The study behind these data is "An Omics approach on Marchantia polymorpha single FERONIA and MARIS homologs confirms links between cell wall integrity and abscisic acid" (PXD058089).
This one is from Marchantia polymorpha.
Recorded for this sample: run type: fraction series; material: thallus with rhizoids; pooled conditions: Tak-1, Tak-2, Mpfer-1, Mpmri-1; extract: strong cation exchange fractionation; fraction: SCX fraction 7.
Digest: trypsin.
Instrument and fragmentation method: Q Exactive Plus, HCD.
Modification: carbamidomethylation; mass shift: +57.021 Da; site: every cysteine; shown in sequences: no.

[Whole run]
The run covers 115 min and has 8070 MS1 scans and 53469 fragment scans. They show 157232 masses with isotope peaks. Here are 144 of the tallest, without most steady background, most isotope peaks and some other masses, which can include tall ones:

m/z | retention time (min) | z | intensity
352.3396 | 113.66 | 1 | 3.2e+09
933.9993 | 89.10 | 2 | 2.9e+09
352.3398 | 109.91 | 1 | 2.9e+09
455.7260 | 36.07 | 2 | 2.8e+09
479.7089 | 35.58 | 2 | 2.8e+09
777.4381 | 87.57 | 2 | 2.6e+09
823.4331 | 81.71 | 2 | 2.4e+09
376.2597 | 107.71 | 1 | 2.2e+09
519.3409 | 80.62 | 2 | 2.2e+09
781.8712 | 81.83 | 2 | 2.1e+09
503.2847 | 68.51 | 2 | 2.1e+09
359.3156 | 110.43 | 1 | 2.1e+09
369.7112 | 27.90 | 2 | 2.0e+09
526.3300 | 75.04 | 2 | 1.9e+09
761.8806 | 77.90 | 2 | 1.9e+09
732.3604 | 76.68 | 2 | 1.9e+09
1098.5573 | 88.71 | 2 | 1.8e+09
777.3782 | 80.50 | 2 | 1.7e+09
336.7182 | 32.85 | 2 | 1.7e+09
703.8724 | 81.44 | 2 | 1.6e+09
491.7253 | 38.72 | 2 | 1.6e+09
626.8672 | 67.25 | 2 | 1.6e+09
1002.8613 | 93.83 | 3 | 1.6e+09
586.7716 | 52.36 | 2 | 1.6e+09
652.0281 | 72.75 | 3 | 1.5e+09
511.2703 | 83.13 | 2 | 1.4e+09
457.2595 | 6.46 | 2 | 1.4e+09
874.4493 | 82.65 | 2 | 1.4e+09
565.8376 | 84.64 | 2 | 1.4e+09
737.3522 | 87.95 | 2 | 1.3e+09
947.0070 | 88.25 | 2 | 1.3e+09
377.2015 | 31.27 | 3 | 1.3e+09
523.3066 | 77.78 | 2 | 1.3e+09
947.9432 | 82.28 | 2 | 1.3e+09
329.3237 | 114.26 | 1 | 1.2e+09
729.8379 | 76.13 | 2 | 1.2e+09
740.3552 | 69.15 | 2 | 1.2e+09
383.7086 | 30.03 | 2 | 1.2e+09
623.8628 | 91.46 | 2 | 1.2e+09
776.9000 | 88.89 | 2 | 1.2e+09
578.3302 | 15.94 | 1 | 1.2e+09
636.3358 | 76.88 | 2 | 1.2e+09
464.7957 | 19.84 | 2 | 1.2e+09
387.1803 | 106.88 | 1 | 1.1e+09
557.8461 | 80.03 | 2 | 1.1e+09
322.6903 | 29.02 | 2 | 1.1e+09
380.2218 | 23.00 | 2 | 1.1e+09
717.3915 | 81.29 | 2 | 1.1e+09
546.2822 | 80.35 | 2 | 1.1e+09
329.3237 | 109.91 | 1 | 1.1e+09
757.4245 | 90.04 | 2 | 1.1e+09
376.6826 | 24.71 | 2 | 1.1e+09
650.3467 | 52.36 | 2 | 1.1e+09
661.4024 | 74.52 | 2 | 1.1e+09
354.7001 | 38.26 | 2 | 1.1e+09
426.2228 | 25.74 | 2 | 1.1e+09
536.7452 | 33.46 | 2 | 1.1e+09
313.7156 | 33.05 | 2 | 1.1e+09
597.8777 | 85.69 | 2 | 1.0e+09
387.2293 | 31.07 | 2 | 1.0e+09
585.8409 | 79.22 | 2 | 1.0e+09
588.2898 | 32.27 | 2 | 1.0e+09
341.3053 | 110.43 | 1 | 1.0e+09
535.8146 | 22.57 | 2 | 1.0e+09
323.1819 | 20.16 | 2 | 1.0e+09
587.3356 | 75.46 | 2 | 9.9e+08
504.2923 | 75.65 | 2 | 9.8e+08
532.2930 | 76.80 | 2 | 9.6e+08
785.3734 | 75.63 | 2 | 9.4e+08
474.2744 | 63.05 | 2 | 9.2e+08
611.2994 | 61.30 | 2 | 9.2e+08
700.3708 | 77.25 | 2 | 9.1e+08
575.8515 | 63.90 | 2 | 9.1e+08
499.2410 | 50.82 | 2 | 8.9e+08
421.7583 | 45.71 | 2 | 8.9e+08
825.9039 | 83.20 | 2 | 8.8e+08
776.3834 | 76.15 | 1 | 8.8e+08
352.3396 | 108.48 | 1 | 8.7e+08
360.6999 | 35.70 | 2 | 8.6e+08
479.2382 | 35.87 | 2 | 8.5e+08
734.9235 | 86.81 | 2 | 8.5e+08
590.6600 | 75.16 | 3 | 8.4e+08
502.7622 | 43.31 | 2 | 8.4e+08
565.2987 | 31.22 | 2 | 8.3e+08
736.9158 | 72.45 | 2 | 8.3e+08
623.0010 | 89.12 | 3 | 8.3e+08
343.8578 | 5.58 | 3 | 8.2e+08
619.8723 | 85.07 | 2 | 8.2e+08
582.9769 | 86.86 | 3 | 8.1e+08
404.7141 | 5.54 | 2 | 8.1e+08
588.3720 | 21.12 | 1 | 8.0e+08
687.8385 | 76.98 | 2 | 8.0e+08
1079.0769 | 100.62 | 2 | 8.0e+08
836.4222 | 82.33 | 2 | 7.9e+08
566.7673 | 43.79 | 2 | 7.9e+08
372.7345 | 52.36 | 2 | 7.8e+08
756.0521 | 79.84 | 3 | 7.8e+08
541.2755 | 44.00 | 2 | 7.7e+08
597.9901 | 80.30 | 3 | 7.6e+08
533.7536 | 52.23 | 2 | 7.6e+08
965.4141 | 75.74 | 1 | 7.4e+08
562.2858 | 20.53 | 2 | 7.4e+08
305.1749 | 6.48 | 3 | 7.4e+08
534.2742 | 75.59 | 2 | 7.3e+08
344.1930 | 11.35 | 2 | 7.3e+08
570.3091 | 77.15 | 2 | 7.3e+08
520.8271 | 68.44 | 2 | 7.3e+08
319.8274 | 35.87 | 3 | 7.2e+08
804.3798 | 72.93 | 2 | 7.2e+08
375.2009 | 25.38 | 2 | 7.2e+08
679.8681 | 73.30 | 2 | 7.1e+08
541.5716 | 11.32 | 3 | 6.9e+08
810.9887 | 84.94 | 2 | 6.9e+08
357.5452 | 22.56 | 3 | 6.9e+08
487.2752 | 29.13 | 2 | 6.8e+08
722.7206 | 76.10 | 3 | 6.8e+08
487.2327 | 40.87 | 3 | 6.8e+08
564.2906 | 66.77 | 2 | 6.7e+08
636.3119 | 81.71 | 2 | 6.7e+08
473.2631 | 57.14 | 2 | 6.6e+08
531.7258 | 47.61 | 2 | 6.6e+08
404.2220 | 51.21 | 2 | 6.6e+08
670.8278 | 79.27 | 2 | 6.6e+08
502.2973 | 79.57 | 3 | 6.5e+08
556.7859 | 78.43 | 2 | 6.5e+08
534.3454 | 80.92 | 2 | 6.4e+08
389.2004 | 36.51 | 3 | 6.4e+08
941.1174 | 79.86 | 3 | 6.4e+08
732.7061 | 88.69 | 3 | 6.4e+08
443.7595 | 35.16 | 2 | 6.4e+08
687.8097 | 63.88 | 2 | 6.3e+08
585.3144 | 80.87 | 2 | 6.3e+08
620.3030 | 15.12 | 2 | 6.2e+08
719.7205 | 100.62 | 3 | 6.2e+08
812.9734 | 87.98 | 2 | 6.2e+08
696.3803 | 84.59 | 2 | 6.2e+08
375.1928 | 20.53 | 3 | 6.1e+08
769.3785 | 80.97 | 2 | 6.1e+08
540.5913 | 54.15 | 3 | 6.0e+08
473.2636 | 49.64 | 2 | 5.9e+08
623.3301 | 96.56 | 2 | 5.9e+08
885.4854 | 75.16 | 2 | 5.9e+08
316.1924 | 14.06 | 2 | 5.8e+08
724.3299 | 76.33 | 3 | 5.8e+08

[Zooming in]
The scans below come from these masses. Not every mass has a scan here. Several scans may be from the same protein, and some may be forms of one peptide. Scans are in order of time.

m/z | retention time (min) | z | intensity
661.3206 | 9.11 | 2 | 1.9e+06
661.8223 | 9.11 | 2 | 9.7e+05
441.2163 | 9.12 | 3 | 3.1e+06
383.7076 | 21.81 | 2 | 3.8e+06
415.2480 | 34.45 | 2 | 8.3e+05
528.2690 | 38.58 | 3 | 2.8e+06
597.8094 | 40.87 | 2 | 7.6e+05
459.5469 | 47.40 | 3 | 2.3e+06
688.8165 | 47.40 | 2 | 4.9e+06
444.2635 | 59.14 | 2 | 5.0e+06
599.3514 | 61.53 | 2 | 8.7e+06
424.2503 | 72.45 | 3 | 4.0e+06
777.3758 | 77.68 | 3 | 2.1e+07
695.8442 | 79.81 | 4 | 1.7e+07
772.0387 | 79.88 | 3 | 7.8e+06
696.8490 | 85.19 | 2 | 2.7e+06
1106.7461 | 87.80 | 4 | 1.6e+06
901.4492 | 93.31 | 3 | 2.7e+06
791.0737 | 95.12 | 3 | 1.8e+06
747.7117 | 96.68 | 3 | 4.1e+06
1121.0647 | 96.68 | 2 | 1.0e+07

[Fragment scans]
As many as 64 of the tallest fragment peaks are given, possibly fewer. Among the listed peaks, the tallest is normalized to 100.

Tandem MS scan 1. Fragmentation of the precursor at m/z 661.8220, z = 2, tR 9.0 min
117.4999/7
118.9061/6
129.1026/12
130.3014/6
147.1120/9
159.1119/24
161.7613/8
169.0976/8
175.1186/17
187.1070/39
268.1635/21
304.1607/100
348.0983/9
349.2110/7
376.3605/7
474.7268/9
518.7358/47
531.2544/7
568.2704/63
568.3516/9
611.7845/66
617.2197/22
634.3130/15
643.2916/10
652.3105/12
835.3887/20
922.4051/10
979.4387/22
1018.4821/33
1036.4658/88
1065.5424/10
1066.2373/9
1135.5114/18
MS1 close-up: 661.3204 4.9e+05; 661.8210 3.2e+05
Top candidate: VSVGGSSNSKDER selected as M+1 (99%)
Peaks accounted for: 159.1119 [a2], 169.0976 [b2-18], 175.1186 [y1], 187.1070 [b2], 268.1635 [b3-18], 304.1607 [y2], 518.7358 [y10^2], 568.2704 [y11^2], 611.7845 [y12^2], 634.3130 [y5], 652.3105 [precursor-18^2], 835.3887 [y7], 979.4387 [y9], 1018.4821 [b11], 1036.4658 [y10]

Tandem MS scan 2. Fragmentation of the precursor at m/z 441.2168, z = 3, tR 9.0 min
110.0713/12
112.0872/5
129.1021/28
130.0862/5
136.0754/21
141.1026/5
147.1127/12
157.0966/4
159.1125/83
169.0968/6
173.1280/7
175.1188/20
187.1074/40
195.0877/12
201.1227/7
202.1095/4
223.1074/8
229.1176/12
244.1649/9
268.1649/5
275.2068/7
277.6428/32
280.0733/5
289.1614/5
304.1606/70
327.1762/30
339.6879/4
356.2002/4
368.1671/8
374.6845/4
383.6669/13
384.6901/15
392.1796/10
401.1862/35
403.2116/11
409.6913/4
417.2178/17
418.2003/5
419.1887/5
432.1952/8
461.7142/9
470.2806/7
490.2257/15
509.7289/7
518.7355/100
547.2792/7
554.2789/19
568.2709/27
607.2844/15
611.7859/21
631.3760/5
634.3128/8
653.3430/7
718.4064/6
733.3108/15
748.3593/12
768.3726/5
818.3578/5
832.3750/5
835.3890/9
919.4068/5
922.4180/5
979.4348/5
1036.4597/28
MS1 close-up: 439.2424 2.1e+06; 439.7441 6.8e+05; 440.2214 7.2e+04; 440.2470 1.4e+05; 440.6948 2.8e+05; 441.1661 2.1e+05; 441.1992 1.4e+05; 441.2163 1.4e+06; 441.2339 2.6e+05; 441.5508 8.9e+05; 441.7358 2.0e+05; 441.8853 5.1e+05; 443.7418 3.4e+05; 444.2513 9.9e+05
Top candidate: VSVGGSSNSKDER (99%)
Peaks accounted for: 112.0872 [immonium R-17], 129.1021 [VG-28 internal], 157.0966 [VG internal], 159.1125 [a2], 169.0968 [b2-18], 175.1188 [y1], 187.1074 [b2], 268.1649 [b3-18], 304.1606 [y2], 374.6845 [y6^2], 409.6913 [y7-17^2], 418.2003 [y7^2], 419.1887 [y3], 461.7142 [y8^2], 490.2257 [y9^2], 509.7289 [y10-18^2], 518.7355 [y10^2], 547.2792 [y4], 568.2709 [y11^2], 611.7859 [y12^2], 634.3128 [y5], 748.3593 [y6], 818.3578 [y7-17], 835.3890 [y7], 922.4180 [y8], 979.4348 [y9], 1036.4597 [y10]

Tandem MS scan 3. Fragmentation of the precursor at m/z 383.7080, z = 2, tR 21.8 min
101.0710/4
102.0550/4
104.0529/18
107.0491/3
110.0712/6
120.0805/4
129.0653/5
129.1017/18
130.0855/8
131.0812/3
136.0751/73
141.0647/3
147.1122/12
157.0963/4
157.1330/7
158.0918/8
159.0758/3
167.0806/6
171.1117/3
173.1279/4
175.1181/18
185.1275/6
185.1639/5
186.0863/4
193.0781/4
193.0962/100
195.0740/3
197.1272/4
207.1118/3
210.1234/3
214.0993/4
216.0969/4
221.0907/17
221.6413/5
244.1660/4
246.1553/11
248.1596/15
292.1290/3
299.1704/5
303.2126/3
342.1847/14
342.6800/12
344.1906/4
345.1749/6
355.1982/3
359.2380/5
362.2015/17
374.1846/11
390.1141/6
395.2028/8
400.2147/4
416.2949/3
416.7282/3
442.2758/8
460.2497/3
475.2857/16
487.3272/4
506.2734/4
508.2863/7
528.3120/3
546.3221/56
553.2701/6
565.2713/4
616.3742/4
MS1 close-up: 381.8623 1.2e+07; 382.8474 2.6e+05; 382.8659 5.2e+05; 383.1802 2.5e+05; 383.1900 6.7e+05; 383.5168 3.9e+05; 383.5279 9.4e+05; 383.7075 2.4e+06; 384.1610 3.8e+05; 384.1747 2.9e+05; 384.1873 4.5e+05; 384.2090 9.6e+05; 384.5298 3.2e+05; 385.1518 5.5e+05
Top candidate: GYAINTK (99%)
Peaks accounted for: 129.1017 [y1-18], 130.0855 [y1-17], 136.0751 [immonium Y], 147.1122 [y1], 157.1330 [AI-28 internal], 185.1275 [AI internal], 193.0962 [a2], 216.0969 [NT internal], 221.0907 [b2], 248.1596 [y2], 292.1290 [b3], 299.1704 [AIN internal], 344.1906 [y3-18], 345.1749 [y3-17], 355.1982 [y6^2], 362.2015 [y3], 400.2147 [AINT internal], 475.2857 [y4], 528.3120 [y5-18], 546.3221 [y5]

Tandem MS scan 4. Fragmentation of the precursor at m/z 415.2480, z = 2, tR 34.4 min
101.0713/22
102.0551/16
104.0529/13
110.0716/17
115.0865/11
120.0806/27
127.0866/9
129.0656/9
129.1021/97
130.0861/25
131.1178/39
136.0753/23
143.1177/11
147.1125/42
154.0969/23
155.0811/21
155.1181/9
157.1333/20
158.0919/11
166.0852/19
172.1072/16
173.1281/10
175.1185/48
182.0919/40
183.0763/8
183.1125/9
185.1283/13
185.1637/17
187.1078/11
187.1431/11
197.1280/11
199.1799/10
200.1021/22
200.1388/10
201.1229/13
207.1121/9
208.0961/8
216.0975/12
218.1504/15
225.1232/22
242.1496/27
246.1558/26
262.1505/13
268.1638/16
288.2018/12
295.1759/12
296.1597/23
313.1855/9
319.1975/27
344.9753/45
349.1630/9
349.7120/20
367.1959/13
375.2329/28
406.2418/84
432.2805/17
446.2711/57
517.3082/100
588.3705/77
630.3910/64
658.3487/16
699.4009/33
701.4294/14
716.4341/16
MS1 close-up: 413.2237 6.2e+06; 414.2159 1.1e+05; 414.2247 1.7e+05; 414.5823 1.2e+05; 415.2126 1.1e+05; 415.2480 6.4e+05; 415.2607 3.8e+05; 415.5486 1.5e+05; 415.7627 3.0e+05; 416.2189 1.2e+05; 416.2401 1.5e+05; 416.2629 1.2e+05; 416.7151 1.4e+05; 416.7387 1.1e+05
Top candidate: QAIAALSR (99%)
Peaks accounted for: 101.0713 [a1], 158.0919 [y1-17], 172.1072 [a2], 175.1185 [y1], 182.0919 [b2-18], 183.0763 [b2-17], 200.1021 [b2], 262.1505 [y2], 295.1759 [b3-18], 296.1597 [b3-17], 313.1855 [b3], 367.1959 [b4-17], 375.2329 [y3], 406.2418 [precursor-18^2], 446.2711 [y4], 517.3082 [y5], 630.3910 [y6], 701.4294 [y7]

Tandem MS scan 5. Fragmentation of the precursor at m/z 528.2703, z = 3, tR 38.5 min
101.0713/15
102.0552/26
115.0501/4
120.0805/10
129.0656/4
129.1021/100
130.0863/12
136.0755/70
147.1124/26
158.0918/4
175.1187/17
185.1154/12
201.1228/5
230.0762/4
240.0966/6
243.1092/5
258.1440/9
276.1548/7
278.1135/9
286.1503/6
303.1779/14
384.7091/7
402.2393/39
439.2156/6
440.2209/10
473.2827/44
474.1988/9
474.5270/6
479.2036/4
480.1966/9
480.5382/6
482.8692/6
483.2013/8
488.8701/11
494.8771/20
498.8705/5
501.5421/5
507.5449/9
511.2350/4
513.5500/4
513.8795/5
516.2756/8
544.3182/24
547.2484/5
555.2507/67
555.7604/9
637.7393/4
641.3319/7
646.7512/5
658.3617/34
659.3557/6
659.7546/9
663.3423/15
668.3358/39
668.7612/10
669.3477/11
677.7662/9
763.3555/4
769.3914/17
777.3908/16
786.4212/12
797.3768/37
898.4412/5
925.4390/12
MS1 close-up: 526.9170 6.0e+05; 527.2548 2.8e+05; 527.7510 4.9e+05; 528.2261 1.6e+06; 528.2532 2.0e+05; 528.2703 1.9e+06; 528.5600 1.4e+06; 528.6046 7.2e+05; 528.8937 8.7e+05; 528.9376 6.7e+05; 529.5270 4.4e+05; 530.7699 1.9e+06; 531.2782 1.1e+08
Top candidate: RGPEDLEQNAAVQR (99%)
Peaks accounted for: 101.0713 [immonium Q], 102.0552 [immonium E], 158.0918 [y1-17], 175.1187 [y1], 243.1092 [QN internal], 286.1503 [y2-17], 303.1779 [y2], 440.2209 [b4], 473.2827 [y4], 511.2350 [b9-18^2], 544.3182 [y5], 547.2484 [b10-17^2], 555.2507 [b5], 555.7604 [b10^2], 641.3319 [y6-17], 658.3617 [y6], 668.3358 [b6], 769.3914 [y7-17], 786.4212 [y7], 797.3768 [b7], 898.4412 [y8-17], 925.4390 [b8]

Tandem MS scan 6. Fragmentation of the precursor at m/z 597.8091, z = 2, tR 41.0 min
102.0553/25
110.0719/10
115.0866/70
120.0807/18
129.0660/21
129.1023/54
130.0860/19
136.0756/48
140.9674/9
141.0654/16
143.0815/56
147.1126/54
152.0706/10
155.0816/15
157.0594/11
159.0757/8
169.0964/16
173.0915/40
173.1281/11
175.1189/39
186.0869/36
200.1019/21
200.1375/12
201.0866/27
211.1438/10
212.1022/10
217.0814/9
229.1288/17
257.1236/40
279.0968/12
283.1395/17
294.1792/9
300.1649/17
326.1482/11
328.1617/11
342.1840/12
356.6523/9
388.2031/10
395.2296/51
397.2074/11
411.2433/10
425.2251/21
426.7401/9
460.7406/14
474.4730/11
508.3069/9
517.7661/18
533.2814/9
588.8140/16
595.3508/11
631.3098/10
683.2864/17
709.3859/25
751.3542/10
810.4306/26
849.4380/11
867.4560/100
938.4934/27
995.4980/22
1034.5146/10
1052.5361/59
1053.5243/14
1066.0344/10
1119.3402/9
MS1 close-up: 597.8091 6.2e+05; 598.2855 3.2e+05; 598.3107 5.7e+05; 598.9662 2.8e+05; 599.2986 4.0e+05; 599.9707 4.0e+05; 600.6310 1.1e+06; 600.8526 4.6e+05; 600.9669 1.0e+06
Top candidate: AAGGAGTNSITFK (99%)
Peaks accounted for: 115.0866 [a2], 120.0807 [immonium F], 129.0660 [AG internal], 129.1023 [y1-18], 130.0860 [y1-17], 141.0654 [GT-18 internal], 143.0815 [b2], 147.1126 [y1], 159.0757 [GT internal], 186.0869 [AGG internal], 200.1019 [b3], 229.1288 [a4], 257.1236 [b4], 294.1792 [y2], 300.1649 [a5], 328.1617 [b5], 395.2296 [y3], 397.2074 [y7-17^2], 425.2251 [y8-18^2], 460.7406 [y9-18^2], 508.3069 [y4], 517.7661 [y11-18^2], 595.3508 [y5], 709.3859 [y6], 810.4306 [y7], 849.4380 [y8-18], 867.4560 [y8], 938.4934 [y9], 1034.5146 [y11-18], 1052.5361 [y11]

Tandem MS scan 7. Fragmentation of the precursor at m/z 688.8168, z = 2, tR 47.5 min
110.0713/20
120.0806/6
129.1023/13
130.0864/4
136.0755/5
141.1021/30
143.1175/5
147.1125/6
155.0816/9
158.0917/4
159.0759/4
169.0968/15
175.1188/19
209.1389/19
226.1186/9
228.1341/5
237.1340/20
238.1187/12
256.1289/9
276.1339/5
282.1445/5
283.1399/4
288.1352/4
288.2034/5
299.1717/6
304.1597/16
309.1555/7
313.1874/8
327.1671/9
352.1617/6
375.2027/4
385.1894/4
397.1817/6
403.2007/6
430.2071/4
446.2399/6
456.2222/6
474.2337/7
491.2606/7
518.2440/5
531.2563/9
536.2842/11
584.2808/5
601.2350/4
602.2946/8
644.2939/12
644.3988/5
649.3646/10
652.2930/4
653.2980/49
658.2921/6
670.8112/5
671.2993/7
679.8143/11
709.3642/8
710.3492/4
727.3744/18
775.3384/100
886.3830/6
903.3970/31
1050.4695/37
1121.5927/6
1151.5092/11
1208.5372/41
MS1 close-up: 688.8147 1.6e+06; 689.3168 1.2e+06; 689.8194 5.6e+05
Top candidate: APGTFQPNMEER (99%)
Peaks accounted for: 120.0806 [immonium F], 141.1021 [a2], 155.0816 [PG internal], 158.0917 [y1-17], 159.0759 [GT internal], 169.0968 [b2], 175.1188 [y1], 226.1186 [b3], 238.1187 [PGT-18 internal], 256.1289 [PGT internal], 276.1339 [FQ internal], 299.1717 [a4], 304.1597 [y2], 309.1555 [b4-18], 327.1671 [b4], 403.2007 [PGTF internal], 446.2399 [a5], 456.2222 [b5-18], 474.2337 [b5], 531.2563 [PGTFQ internal], 584.2808 [b6-18], 602.2946 [b6], 644.2939 [y11-18^2], 653.2980 [y11^2], 679.8143 [precursor-18^2], 775.3384 [y6], 903.3970 [y7], 1050.4695 [y8], 1151.5092 [y9], 1208.5372 [y10]

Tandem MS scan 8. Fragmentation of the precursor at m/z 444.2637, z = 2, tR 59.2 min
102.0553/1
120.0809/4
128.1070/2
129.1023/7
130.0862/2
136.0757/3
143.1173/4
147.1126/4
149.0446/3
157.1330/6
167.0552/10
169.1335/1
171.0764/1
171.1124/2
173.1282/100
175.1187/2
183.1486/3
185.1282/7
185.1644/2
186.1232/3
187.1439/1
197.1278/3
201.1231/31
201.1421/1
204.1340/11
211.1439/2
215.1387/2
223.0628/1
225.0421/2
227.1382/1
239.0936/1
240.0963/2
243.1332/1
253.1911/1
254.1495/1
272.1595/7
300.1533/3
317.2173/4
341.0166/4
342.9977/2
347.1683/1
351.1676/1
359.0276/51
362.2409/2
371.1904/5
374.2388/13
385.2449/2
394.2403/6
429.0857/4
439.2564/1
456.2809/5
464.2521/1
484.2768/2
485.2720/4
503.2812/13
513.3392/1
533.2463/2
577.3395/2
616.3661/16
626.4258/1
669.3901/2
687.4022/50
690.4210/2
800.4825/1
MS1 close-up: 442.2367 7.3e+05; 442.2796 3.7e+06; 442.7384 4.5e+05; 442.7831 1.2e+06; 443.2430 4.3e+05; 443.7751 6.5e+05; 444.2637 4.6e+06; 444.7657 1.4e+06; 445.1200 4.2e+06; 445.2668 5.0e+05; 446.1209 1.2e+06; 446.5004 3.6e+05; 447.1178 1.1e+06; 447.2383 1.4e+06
Top candidate: SLALEGLGK (99%)
Peaks accounted for: 102.0553 [immonium E], 129.1023 [y1-18], 130.0862 [y1-17], 143.1173 [GL-28 internal], 147.1126 [y1], 157.1330 [LA-28 internal], 171.1124 [GL internal], 173.1282 [a2], 185.1282 [LA internal], 186.1232 [y2-18], 201.1231 [b2], 204.1340 [y2], 215.1387 [LE-28 internal], 243.1332 [LE internal], 254.1495 [b3-18], 272.1595 [b3], 300.1533 [LEG internal], 317.2173 [y3], 371.1904 [ALEG internal], 374.2388 [y4], 385.2449 [b4], 485.2720 [y5-18], 503.2812 [y5], 616.3661 [y6], 669.3901 [y7-18], 687.4022 [y7], 800.4825 [y8]

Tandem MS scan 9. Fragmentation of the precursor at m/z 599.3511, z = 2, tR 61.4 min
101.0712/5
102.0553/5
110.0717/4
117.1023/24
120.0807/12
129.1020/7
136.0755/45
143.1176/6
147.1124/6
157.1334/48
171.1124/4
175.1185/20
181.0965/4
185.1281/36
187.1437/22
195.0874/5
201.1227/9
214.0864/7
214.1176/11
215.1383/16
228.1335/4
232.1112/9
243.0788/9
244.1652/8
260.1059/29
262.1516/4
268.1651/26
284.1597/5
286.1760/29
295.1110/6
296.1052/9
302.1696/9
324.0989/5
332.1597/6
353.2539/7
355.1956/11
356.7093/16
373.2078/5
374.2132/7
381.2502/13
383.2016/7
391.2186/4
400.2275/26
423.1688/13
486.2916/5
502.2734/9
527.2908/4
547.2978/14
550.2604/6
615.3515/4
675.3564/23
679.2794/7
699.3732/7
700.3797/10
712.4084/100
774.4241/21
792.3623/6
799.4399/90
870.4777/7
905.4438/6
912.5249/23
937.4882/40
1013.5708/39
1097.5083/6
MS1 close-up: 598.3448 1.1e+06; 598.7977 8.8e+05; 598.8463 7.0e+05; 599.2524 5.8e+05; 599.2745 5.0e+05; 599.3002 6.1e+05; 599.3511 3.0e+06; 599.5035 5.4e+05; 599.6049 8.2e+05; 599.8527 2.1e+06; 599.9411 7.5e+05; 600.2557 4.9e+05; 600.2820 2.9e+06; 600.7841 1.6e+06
Top candidate: AITLSPIQAQR (99%)
Peaks accounted for: 101.0712 [immonium Q], 157.1334 [a2], 175.1185 [y1], 185.1281 [b2], 187.1437 [IT-28 internal], 201.1227 [LS internal], 215.1383 [IT internal], 268.1651 [b3-18], 284.1597 [TLS-18 internal], 286.1760 [b3], 302.1696 [TLS internal], 356.7093 [y6^2], 374.2132 [y3], 381.2502 [b4-18], 391.2186 [y7-18^2], 400.2275 [y7^2], 486.2916 [b5], 502.2734 [y4], 615.3515 [y5], 712.4084 [y6], 799.4399 [y7], 912.5249 [y8], 1013.5708 [y9]

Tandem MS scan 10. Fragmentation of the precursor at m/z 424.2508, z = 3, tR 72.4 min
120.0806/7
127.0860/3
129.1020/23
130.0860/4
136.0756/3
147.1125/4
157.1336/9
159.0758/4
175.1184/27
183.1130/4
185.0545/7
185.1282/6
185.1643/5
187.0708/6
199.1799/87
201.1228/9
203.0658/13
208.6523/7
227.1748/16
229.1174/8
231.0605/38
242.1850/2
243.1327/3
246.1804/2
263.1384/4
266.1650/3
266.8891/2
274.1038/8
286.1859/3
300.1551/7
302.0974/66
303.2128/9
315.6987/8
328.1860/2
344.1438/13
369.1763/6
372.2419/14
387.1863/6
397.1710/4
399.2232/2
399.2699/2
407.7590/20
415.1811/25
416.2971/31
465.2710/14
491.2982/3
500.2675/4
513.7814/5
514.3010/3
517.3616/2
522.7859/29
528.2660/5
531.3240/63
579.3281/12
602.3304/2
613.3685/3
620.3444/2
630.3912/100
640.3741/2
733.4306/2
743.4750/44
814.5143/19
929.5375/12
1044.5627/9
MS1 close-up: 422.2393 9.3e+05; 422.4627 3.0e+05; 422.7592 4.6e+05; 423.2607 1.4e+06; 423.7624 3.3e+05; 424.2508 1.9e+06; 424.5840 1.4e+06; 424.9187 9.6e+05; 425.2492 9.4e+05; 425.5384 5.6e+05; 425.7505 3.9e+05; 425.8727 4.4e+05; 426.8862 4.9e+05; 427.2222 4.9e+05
Top candidate: LLDDALVDIKR (99%)
Peaks accounted for: 157.1336 [AL-28 internal], 159.0758 [DA-28 internal], 175.1184 [y1], 185.1282 [AL internal], 187.0708 [DA internal], 199.1799 [a2], 201.1228 [LD-28 internal], 203.0658 [DD-28 internal], 208.6523 [y3^2], 227.1748 [b2], 229.1174 [LD internal], 231.0605 [DD internal], 242.1850 [IK internal], 266.1650 [y4^2], 286.1859 [y2-17], 300.1551 [DAL internal], 302.0974 [DDA internal], 303.2128 [y2], 315.6987 [y5^2], 328.1860 [LVD internal], 344.1438 [LDD internal], 372.2419 [y6^2], 399.2232 [DALV internal], 399.2699 [y3-17], 407.7590 [y7^2], 415.1811 [LDDA internal], 416.2971 [y3], 465.2710 [y8^2], 500.2675 [a5], 513.7814 [y9-18^2], 514.3010 [y4-17], 522.7859 [y9^2], 528.2660 [b5], 531.3240 [y4], 579.3281 [y10^2], 613.3685 [y5-17], 630.3912 [y5], 743.4750 [y6], 814.5143 [y7], 929.5375 [y8], 1044.5627 [y9]

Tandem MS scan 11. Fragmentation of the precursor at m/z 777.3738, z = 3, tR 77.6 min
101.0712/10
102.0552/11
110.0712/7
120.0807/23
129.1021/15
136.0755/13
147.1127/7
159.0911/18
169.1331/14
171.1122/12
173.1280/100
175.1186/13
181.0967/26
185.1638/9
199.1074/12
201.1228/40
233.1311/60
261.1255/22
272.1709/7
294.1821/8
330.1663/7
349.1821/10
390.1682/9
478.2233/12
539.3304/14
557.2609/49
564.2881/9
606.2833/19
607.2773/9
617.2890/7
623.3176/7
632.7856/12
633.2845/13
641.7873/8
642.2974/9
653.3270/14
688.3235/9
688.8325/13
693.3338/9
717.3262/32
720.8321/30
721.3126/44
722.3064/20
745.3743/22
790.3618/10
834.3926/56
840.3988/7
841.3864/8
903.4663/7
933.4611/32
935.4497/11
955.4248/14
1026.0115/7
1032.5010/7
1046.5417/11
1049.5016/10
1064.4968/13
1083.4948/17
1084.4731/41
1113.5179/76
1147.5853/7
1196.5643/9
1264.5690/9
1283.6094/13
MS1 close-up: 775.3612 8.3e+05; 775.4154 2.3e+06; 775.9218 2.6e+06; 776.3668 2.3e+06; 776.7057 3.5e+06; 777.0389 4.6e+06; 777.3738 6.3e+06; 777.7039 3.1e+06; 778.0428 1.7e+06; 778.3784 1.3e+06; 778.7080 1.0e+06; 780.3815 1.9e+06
Top candidate: M(ox)IEESLAWAGIPEDEENKPR (90%)
Peaks accounted for: 102.0552 [immonium E], 159.0911 [immonium W], 175.1186 [y1], 233.1311 [a2], 261.1255 [b2], 272.1709 [y2], 330.1663 [ESL internal], 390.1682 [b3], 557.2609 [y9^2], 790.3618 [b7], 1113.5179 [y9], 1283.6094 [y11]

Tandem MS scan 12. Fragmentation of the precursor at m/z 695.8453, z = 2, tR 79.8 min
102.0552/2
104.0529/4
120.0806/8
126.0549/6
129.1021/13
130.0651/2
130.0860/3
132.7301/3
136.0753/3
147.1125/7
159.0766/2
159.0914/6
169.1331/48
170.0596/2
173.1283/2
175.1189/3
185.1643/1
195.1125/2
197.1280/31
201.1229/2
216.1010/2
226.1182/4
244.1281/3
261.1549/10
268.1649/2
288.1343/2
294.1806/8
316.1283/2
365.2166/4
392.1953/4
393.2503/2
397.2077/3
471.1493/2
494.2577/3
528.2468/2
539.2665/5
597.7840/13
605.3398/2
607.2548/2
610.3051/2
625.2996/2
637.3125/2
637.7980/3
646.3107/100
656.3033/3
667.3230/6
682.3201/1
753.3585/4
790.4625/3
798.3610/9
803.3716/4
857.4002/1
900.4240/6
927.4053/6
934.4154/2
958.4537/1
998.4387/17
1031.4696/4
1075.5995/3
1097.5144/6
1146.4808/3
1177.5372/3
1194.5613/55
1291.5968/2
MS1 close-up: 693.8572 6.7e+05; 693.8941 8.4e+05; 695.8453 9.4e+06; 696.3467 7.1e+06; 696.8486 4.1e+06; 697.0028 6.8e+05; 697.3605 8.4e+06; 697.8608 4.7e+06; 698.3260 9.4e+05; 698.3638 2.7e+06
Top candidate: VPPVAEMGAFMNK (99%)
Peaks accounted for: 102.0552 [immonium E], 104.0529 [immonium M], 120.0806 [immonium F], 129.1021 [y1-18], 130.0860 [y1-17], 147.1125 [y1], 169.1331 [a2], 195.1125 [PP internal], 197.1280 [b2], 244.1281 [y2-17], 261.1549 [y2], 268.1649 [PVA internal], 294.1806 [b3], 365.2166 [PPVA internal], 392.1953 [y3], 393.2503 [b4], 397.2077 [PVAE internal], 494.2577 [PPVAE internal], 528.2468 [PVAEM internal], 539.2665 [y4], 597.7840 [y11^2], 610.3051 [y5], 625.2996 [PPVAEM internal], 637.7980 [y12-17^2], 646.3107 [y12^2], 667.3230 [y6], 798.3610 [y7], 927.4053 [y8], 998.4387 [y9], 1097.5144 [y10], 1177.5372 [y11-17], 1194.5613 [y11]

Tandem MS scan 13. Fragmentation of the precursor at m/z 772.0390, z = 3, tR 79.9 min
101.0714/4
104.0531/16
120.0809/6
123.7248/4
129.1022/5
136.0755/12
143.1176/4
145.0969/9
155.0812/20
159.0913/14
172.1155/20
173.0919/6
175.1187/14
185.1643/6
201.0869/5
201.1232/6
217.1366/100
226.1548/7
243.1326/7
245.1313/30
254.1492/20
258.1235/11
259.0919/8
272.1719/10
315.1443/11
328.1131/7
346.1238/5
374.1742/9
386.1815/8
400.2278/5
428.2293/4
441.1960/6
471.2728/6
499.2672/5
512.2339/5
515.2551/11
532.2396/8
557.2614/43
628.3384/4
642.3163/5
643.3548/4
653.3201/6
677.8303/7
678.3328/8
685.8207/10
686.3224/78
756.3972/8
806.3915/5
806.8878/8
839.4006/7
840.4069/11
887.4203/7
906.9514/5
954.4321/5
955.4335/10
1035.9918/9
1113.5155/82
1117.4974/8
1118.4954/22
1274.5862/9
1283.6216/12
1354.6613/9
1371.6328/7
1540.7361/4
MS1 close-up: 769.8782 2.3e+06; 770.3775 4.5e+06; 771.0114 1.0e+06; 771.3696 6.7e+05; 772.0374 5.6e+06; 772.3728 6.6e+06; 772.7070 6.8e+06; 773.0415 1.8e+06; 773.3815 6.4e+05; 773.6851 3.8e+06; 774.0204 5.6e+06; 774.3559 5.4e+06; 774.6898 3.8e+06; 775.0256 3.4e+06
Against scan 11, the neutral mass is about 16.00 Da lighter. The peaks in common include that scan's y1, y2, y9, y9^2 and y11. Shifted by that mass: scan 11's b3 to 374.1742.
Top candidate: MIEESLAWAGIPEDEENKPR (99%)
Peaks accounted for: 104.0531 [immonium M], 159.0913 [immonium W], 175.1187 [y1], 201.1232 [SL internal], 217.1366 [a2], 226.1548 [KP internal], 243.1326 [IE internal], 245.1313 [b2], 258.1235 [AW internal], 259.0919 [EE internal], 272.1719 [y2], 315.1443 [WAG internal], 328.1131 [EES-18 internal], 346.1238 [EES internal], 374.1742 [b3], 386.1815 [AWAG internal], 428.2293 [WAGI internal], 557.2614 [y9^2], 642.3163 [y11^2], 643.3548 [y5], 677.8303 [y12^2], 678.3328 [y12^2 iso1], 806.3915 [y14^2], 806.8878 [y14^2 iso1], 887.4203 [y7], 1113.5155 [y9], 1283.6216 [y11], 1354.6613 [y12], 1540.7361 [y13]
Another precursor seems to contribute: TAPGVYDWSLYDR, 2+, precursor 771.86. Ions: 173.0919 [b2], 653.3201 [y5], 839.4006 [y6], 954.4321 [y7], 1117.4974 [y8]

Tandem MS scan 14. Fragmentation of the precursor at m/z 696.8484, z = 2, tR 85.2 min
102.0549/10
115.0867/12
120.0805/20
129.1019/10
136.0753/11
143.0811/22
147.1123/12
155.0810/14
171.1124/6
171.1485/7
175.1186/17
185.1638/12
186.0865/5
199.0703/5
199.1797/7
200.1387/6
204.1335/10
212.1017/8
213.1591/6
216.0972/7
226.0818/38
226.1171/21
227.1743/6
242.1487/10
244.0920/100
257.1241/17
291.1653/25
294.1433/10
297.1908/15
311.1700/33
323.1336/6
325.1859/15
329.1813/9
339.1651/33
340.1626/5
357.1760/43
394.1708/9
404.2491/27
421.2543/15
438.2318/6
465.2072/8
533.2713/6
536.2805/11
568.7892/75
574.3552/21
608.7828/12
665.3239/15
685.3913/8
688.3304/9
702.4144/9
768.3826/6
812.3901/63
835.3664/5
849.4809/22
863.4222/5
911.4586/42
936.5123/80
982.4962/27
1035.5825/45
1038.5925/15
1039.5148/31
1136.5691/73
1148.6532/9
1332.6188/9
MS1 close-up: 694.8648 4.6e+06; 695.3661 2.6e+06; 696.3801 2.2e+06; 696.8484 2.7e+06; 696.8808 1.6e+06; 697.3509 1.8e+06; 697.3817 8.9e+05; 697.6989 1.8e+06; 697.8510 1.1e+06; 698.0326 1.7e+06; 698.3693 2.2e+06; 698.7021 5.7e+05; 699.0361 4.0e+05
Top candidate: AANPGAVFEDFVR (99%)
Peaks accounted for: 102.0549 [immonium E], 115.0867 [a2], 120.0805 [immonium F], 143.0811 [b2], 175.1186 [y1], 226.1171 [PGA internal], 257.1241 [b3], 325.1859 [PGAV internal], 340.1626 [ANPG internal], 394.1708 [b5-17], 421.2543 [y3], 465.2072 [b6-17], 536.2805 [y4], 568.7892 [y10^2], 665.3239 [y5], 688.3304 [precursor-17^2], 812.3901 [y6], 911.4586 [y7], 982.4962 [y8], 1039.5148 [y9], 1136.5691 [y10]
Another precursor seems to contribute: ENIVSFQGILSGK, 2+, precursor 696.38. Ions: 147.1123 [y1], 204.1335 [y2], 244.0920 [b2], 291.1653 [y3], 357.1760 [b3], 404.2491 [y4], 574.3552 [y6], 702.4144 [y7], 849.4809 [y8], 936.5123 [y9], 1035.5825 [y10]

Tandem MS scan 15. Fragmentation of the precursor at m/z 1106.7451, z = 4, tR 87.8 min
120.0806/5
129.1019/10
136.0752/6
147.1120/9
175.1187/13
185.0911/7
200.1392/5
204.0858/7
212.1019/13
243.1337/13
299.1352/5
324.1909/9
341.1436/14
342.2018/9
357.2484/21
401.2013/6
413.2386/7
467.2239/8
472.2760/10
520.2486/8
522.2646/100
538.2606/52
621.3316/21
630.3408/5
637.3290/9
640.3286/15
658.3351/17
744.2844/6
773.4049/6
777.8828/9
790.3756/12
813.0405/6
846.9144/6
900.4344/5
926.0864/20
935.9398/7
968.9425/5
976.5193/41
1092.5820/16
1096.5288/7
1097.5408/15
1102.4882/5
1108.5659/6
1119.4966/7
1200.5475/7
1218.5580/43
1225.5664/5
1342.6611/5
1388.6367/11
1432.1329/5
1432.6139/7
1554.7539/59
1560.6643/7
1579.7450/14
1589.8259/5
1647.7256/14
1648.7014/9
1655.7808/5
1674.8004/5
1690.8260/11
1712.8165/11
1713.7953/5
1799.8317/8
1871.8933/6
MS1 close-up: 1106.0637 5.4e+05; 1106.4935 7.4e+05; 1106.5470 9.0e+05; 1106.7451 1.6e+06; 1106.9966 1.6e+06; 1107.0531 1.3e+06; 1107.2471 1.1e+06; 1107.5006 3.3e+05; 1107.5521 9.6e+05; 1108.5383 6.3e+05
Top candidate: GGPSSVAEAKPDYDGESPNEPTWDEDLPWAEWHSVDDPIK selected as M+1 (90%)
Peaks accounted for: 129.1019 [y1-18], 136.0752 [immonium Y], 147.1120 [y1], 212.1019 [b3], 299.1352 [b4], 341.1436 [PNE internal], 357.2484 [y3], 467.2239 [b6-18], 472.2760 [y4], 538.2606 [b7-18], 744.2844 [PTWDED internal], 773.4049 [y7], 790.3756 [y13^2], 846.9144 [y14^2], 926.0864 [y23^3], 968.9425 [y16^2], 1096.5288 [b12], 1097.5408 [b12 iso1], 1119.4966 [y18^2], 1218.5580 [y20^2], 1225.5664 [y10], 1388.6367 [y23^2], 1432.1329 [y24^2], 1560.6643 [b16], 1579.7450 [y13], 1647.7256 [b17], 1674.8004 [y14-18]

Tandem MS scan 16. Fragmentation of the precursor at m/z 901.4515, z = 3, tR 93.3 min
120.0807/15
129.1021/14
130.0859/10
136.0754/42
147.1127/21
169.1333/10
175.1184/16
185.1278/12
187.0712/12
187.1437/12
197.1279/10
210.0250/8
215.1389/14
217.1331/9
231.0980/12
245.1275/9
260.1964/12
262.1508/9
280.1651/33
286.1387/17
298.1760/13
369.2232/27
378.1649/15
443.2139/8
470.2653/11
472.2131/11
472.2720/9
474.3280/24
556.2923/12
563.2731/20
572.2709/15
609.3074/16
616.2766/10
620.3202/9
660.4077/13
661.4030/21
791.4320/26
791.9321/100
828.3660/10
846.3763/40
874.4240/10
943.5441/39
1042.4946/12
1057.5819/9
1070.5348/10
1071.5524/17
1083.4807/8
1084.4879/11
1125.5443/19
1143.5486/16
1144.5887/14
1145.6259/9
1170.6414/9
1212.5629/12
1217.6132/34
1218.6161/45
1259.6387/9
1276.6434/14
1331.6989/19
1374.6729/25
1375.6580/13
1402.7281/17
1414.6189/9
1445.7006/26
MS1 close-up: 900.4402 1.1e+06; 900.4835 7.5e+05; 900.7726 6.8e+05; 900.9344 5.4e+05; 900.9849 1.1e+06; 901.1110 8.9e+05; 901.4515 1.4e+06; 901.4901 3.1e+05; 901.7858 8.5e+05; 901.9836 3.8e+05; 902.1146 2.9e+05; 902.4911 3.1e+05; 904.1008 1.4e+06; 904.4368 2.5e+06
Top candidate: TETKN(deam)GDVPVTIADDSNPWWTLLK selected as M+1 (90%)
Peaks accounted for: 129.1021 [y1-18], 130.0859 [y1-17], 147.1127 [y1], 187.1437 [y3^2], 231.0980 [b2], 260.1964 [y2], 280.1651 [PVT-18 internal], 298.1760 [PVT internal], 443.2139 [b4-17], 472.2720 [y7^2], 474.3280 [y4], 563.2731 [b11-18^2], 660.4077 [y5], 828.3660 [b8-18], 846.3763 [b8], 943.5441 [y7], 1042.4946 [b10], 1057.5819 [y8], 1125.5443 [b11-18], 1143.5486 [b11], 1212.5629 [b22-18^2], 1259.6387 [y10], 1374.6729 [y11], 1445.7006 [y12]

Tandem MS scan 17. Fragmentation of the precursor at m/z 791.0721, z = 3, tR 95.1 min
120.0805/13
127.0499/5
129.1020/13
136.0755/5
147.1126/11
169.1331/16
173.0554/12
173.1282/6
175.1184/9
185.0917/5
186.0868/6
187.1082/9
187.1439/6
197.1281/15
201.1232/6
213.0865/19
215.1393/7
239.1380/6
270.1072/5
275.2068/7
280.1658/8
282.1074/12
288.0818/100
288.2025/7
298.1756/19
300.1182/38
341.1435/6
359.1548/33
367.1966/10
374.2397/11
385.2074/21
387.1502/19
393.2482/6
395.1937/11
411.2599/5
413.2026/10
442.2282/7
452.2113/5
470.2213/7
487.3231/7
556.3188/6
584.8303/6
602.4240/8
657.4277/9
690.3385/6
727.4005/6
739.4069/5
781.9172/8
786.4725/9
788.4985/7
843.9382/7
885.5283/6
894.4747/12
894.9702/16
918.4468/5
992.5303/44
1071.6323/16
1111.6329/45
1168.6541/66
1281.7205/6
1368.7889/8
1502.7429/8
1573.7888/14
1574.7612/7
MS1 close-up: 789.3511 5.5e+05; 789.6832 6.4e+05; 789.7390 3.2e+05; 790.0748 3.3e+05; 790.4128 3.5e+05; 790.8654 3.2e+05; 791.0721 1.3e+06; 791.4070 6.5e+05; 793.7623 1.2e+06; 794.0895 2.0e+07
Top candidate: N(deam)GDVPVTIADDSNPWWTLLKK selected as M+1 (90%)
Peaks accounted for: 129.1020 [y1-18], 147.1126 [y1], 173.0554 [b2], 275.2068 [y2], 280.1658 [PVT-18 internal], 288.0818 [b3], 298.1756 [PVT internal], 359.1548 [a4], 387.1502 [b4], 411.2599 [PVTI internal], 470.2213 [PWW internal], 584.8303 [y9-17^2], 602.4240 [y5], 788.4985 [y6], 843.9382 [y14^2], 894.4747 [y15^2], 894.9702 [y15^2 iso1], 992.5303 [y17^2], 1071.6323 [y8], 1168.6541 [y9-17], 1502.7429 [y12], 1573.7888 [y13]

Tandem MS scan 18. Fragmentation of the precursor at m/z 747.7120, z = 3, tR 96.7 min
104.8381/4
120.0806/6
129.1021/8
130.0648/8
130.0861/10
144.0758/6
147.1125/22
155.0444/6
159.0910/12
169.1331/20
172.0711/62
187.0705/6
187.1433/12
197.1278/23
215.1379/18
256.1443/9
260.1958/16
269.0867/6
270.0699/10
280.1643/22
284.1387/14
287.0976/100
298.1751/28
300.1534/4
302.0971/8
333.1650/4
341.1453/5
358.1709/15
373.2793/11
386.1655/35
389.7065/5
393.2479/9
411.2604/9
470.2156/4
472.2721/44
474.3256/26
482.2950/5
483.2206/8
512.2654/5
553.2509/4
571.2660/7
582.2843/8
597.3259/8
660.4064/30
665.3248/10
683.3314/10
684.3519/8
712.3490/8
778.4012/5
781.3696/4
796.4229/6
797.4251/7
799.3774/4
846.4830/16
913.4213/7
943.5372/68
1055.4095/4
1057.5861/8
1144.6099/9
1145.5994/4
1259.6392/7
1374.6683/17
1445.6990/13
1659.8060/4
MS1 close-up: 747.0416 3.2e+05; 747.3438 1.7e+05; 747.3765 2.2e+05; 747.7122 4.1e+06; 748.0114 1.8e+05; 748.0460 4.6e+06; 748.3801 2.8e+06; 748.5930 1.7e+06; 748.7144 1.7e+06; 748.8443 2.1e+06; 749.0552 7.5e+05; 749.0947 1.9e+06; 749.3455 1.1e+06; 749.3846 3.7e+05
Top candidate: NGDVPVTIADDSNPWWTLLK (99%)
Peaks accounted for: 129.1021 [y1-18], 130.0861 [y1-17], 144.0758 [a2], 147.1125 [y1], 155.0444 [b2-17], 159.0910 [immonium W], 169.1331 [VP-28 internal], 172.0711 [b2], 187.0705 [AD internal], 187.1433 [y3^2], 197.1278 [VP internal], 215.1379 [TI internal], 256.1443 [PW-28 internal], 260.1958 [y2], 269.0867 [b3-18], 270.0699 [b3-17], 280.1643 [PVT-18 internal], 284.1387 [PW internal], 287.0976 [b3], 298.1751 [PVT internal], 300.1534 [IAD internal], 302.0971 [ADD internal], 358.1709 [a4], 373.2793 [y3], 386.1655 [b4], 411.2604 [PVTI internal], 470.2156 [PWW internal], 472.2721 [y7^2], 474.3256 [y4], 482.2950 [PVTIA internal], 483.2206 [b5], 571.2660 [PWWT internal], 582.2843 [b6], 597.3259 [PVTIAD internal], 660.4064 [y5], 665.3248 [b7-18], 683.3314 [b7], 684.3519 [PWWTL internal], 778.4012 [b8-18], 796.4229 [b8], 846.4830 [y6], 943.5372 [y7], 1057.5861 [y8], 1144.6099 [y9], 1259.6392 [y10], 1374.6683 [y11], 1445.6990 [y12]

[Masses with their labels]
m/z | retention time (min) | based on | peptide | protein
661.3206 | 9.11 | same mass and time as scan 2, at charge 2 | VSVGGSSNSKDER | Rab3 GTPase-activating protein catalytic subunit (A0A176VVE6)
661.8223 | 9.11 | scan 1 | VSVGGSSNSKDER selected as M+1 | Rab3 GTPase-activating protein catalytic subunit (A0A176VVE6)
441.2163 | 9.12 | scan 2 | VSVGGSSNSKDER | Rab3 GTPase-activating protein catalytic subunit (A0A176VVE6)
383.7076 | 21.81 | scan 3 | GYAINTK | Dirigent protein (A0A176VBD4)
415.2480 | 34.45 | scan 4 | QAIAALSR | Rab3 GTPase-activating protein catalytic subunit (A0A176VVE6)
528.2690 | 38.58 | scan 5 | RGPEDLEQNAAVQR | N-acyl-L-amino-acid amidohydrolase (A0A176VSP2)
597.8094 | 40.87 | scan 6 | AAGGAGTNSITFK | Dirigent protein (A0A176VBD4)
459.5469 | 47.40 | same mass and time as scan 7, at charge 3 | APGTFQPNMEER | Dirigent protein (A0A176VBD4)
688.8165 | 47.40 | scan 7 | APGTFQPNMEER | Dirigent protein (A0A176VBD4)
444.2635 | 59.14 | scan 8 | SLALEGLGK | Tetratricopeptide repeat protein (A0A176WB09)
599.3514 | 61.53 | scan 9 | AITLSPIQAQR | Methyltransferase type 11 domain-containing protein (A0A176VE36)
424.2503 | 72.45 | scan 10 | LLDDALVDIKR | a variant or close relative of Tetratricopeptide repeat protein (A0A176WB09)
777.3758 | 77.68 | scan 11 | M(ox)IEESLAWAGIPEDEENKPR | Methyltransferase type 11 domain-containing protein (A0A176VE36)
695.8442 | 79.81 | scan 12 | VPPVAEMGAFMNK | N-acyl-L-amino-acid amidohydrolase (A0A176VSP2)
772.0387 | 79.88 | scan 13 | MIEESLAWAGIPEDEENKPR | Methyltransferase type 11 domain-containing protein (A0A176VE36)
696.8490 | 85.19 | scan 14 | AANPGAVFEDFVR | Rab3 GTPase-activating protein catalytic subunit (A0A176VVE6)
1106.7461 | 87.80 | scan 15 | GGPSSVAEAKPDYDGESPNEPTWDEDLPWAEWHSVDDPIK selected as M+1 | Rab3 GTPase-activating protein catalytic subunit (A0A176VVE6)
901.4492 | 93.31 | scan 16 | TETKN(deam)GDVPVTIADDSNPWWTLLK selected as M+1 | N-acyl-L-amino-acid amidohydrolase (A0A176VSP2)
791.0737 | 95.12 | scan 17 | N(deam)GDVPVTIADDSNPWWTLLKK selected as M+1 | N-acyl-L-amino-acid amidohydrolase (A0A176VSP2)
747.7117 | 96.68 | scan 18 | NGDVPVTIADDSNPWWTLLK | N-acyl-L-amino-acid amidohydrolase (A0A176VSP2)
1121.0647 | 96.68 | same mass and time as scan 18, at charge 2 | NGDVPVTIADDSNPWWTLLK | N-acyl-L-amino-acid amidohydrolase (A0A176VSP2)

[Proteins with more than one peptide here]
- Scans 1, 2, 4, 14 and 15: 4 peptides of Rab3 GTPase-activating protein catalytic subunit (AXG93_2016s1320, A0A176VVE6). These scans cover residues 262-301, 688-695, 720-732 and 941-953 of its 1039 residues.
- Scans 3, 6 and 7: 3 peptides of Dirigent protein (AXG93_406s1110, A0A176VBD4). These scans cover residues 185-196 and 244-263 of its 269 residues.
- Scans 5, 12, 16, 17 and 18: 5 peptides of N-acyl-L-amino-acid amidohydrolase (AXG93_369s1420, A0A176VSP2). These scans cover residues 28-41, 309-321 and 342-366 of its 456 residues.
- Scans 8 and 10: 2 peptides of Tetratricopeptide repeat protein (AXG93_1112s1320, A0A176WB09) or of its close relatives.
- Scans 9, 11 and 13: 2 peptides of Methyltransferase type 11 domain-containing protein (AXG93_4751s1020, A0A176VE36). These scans cover residues 108-127 and 153-163 of its 363 residues.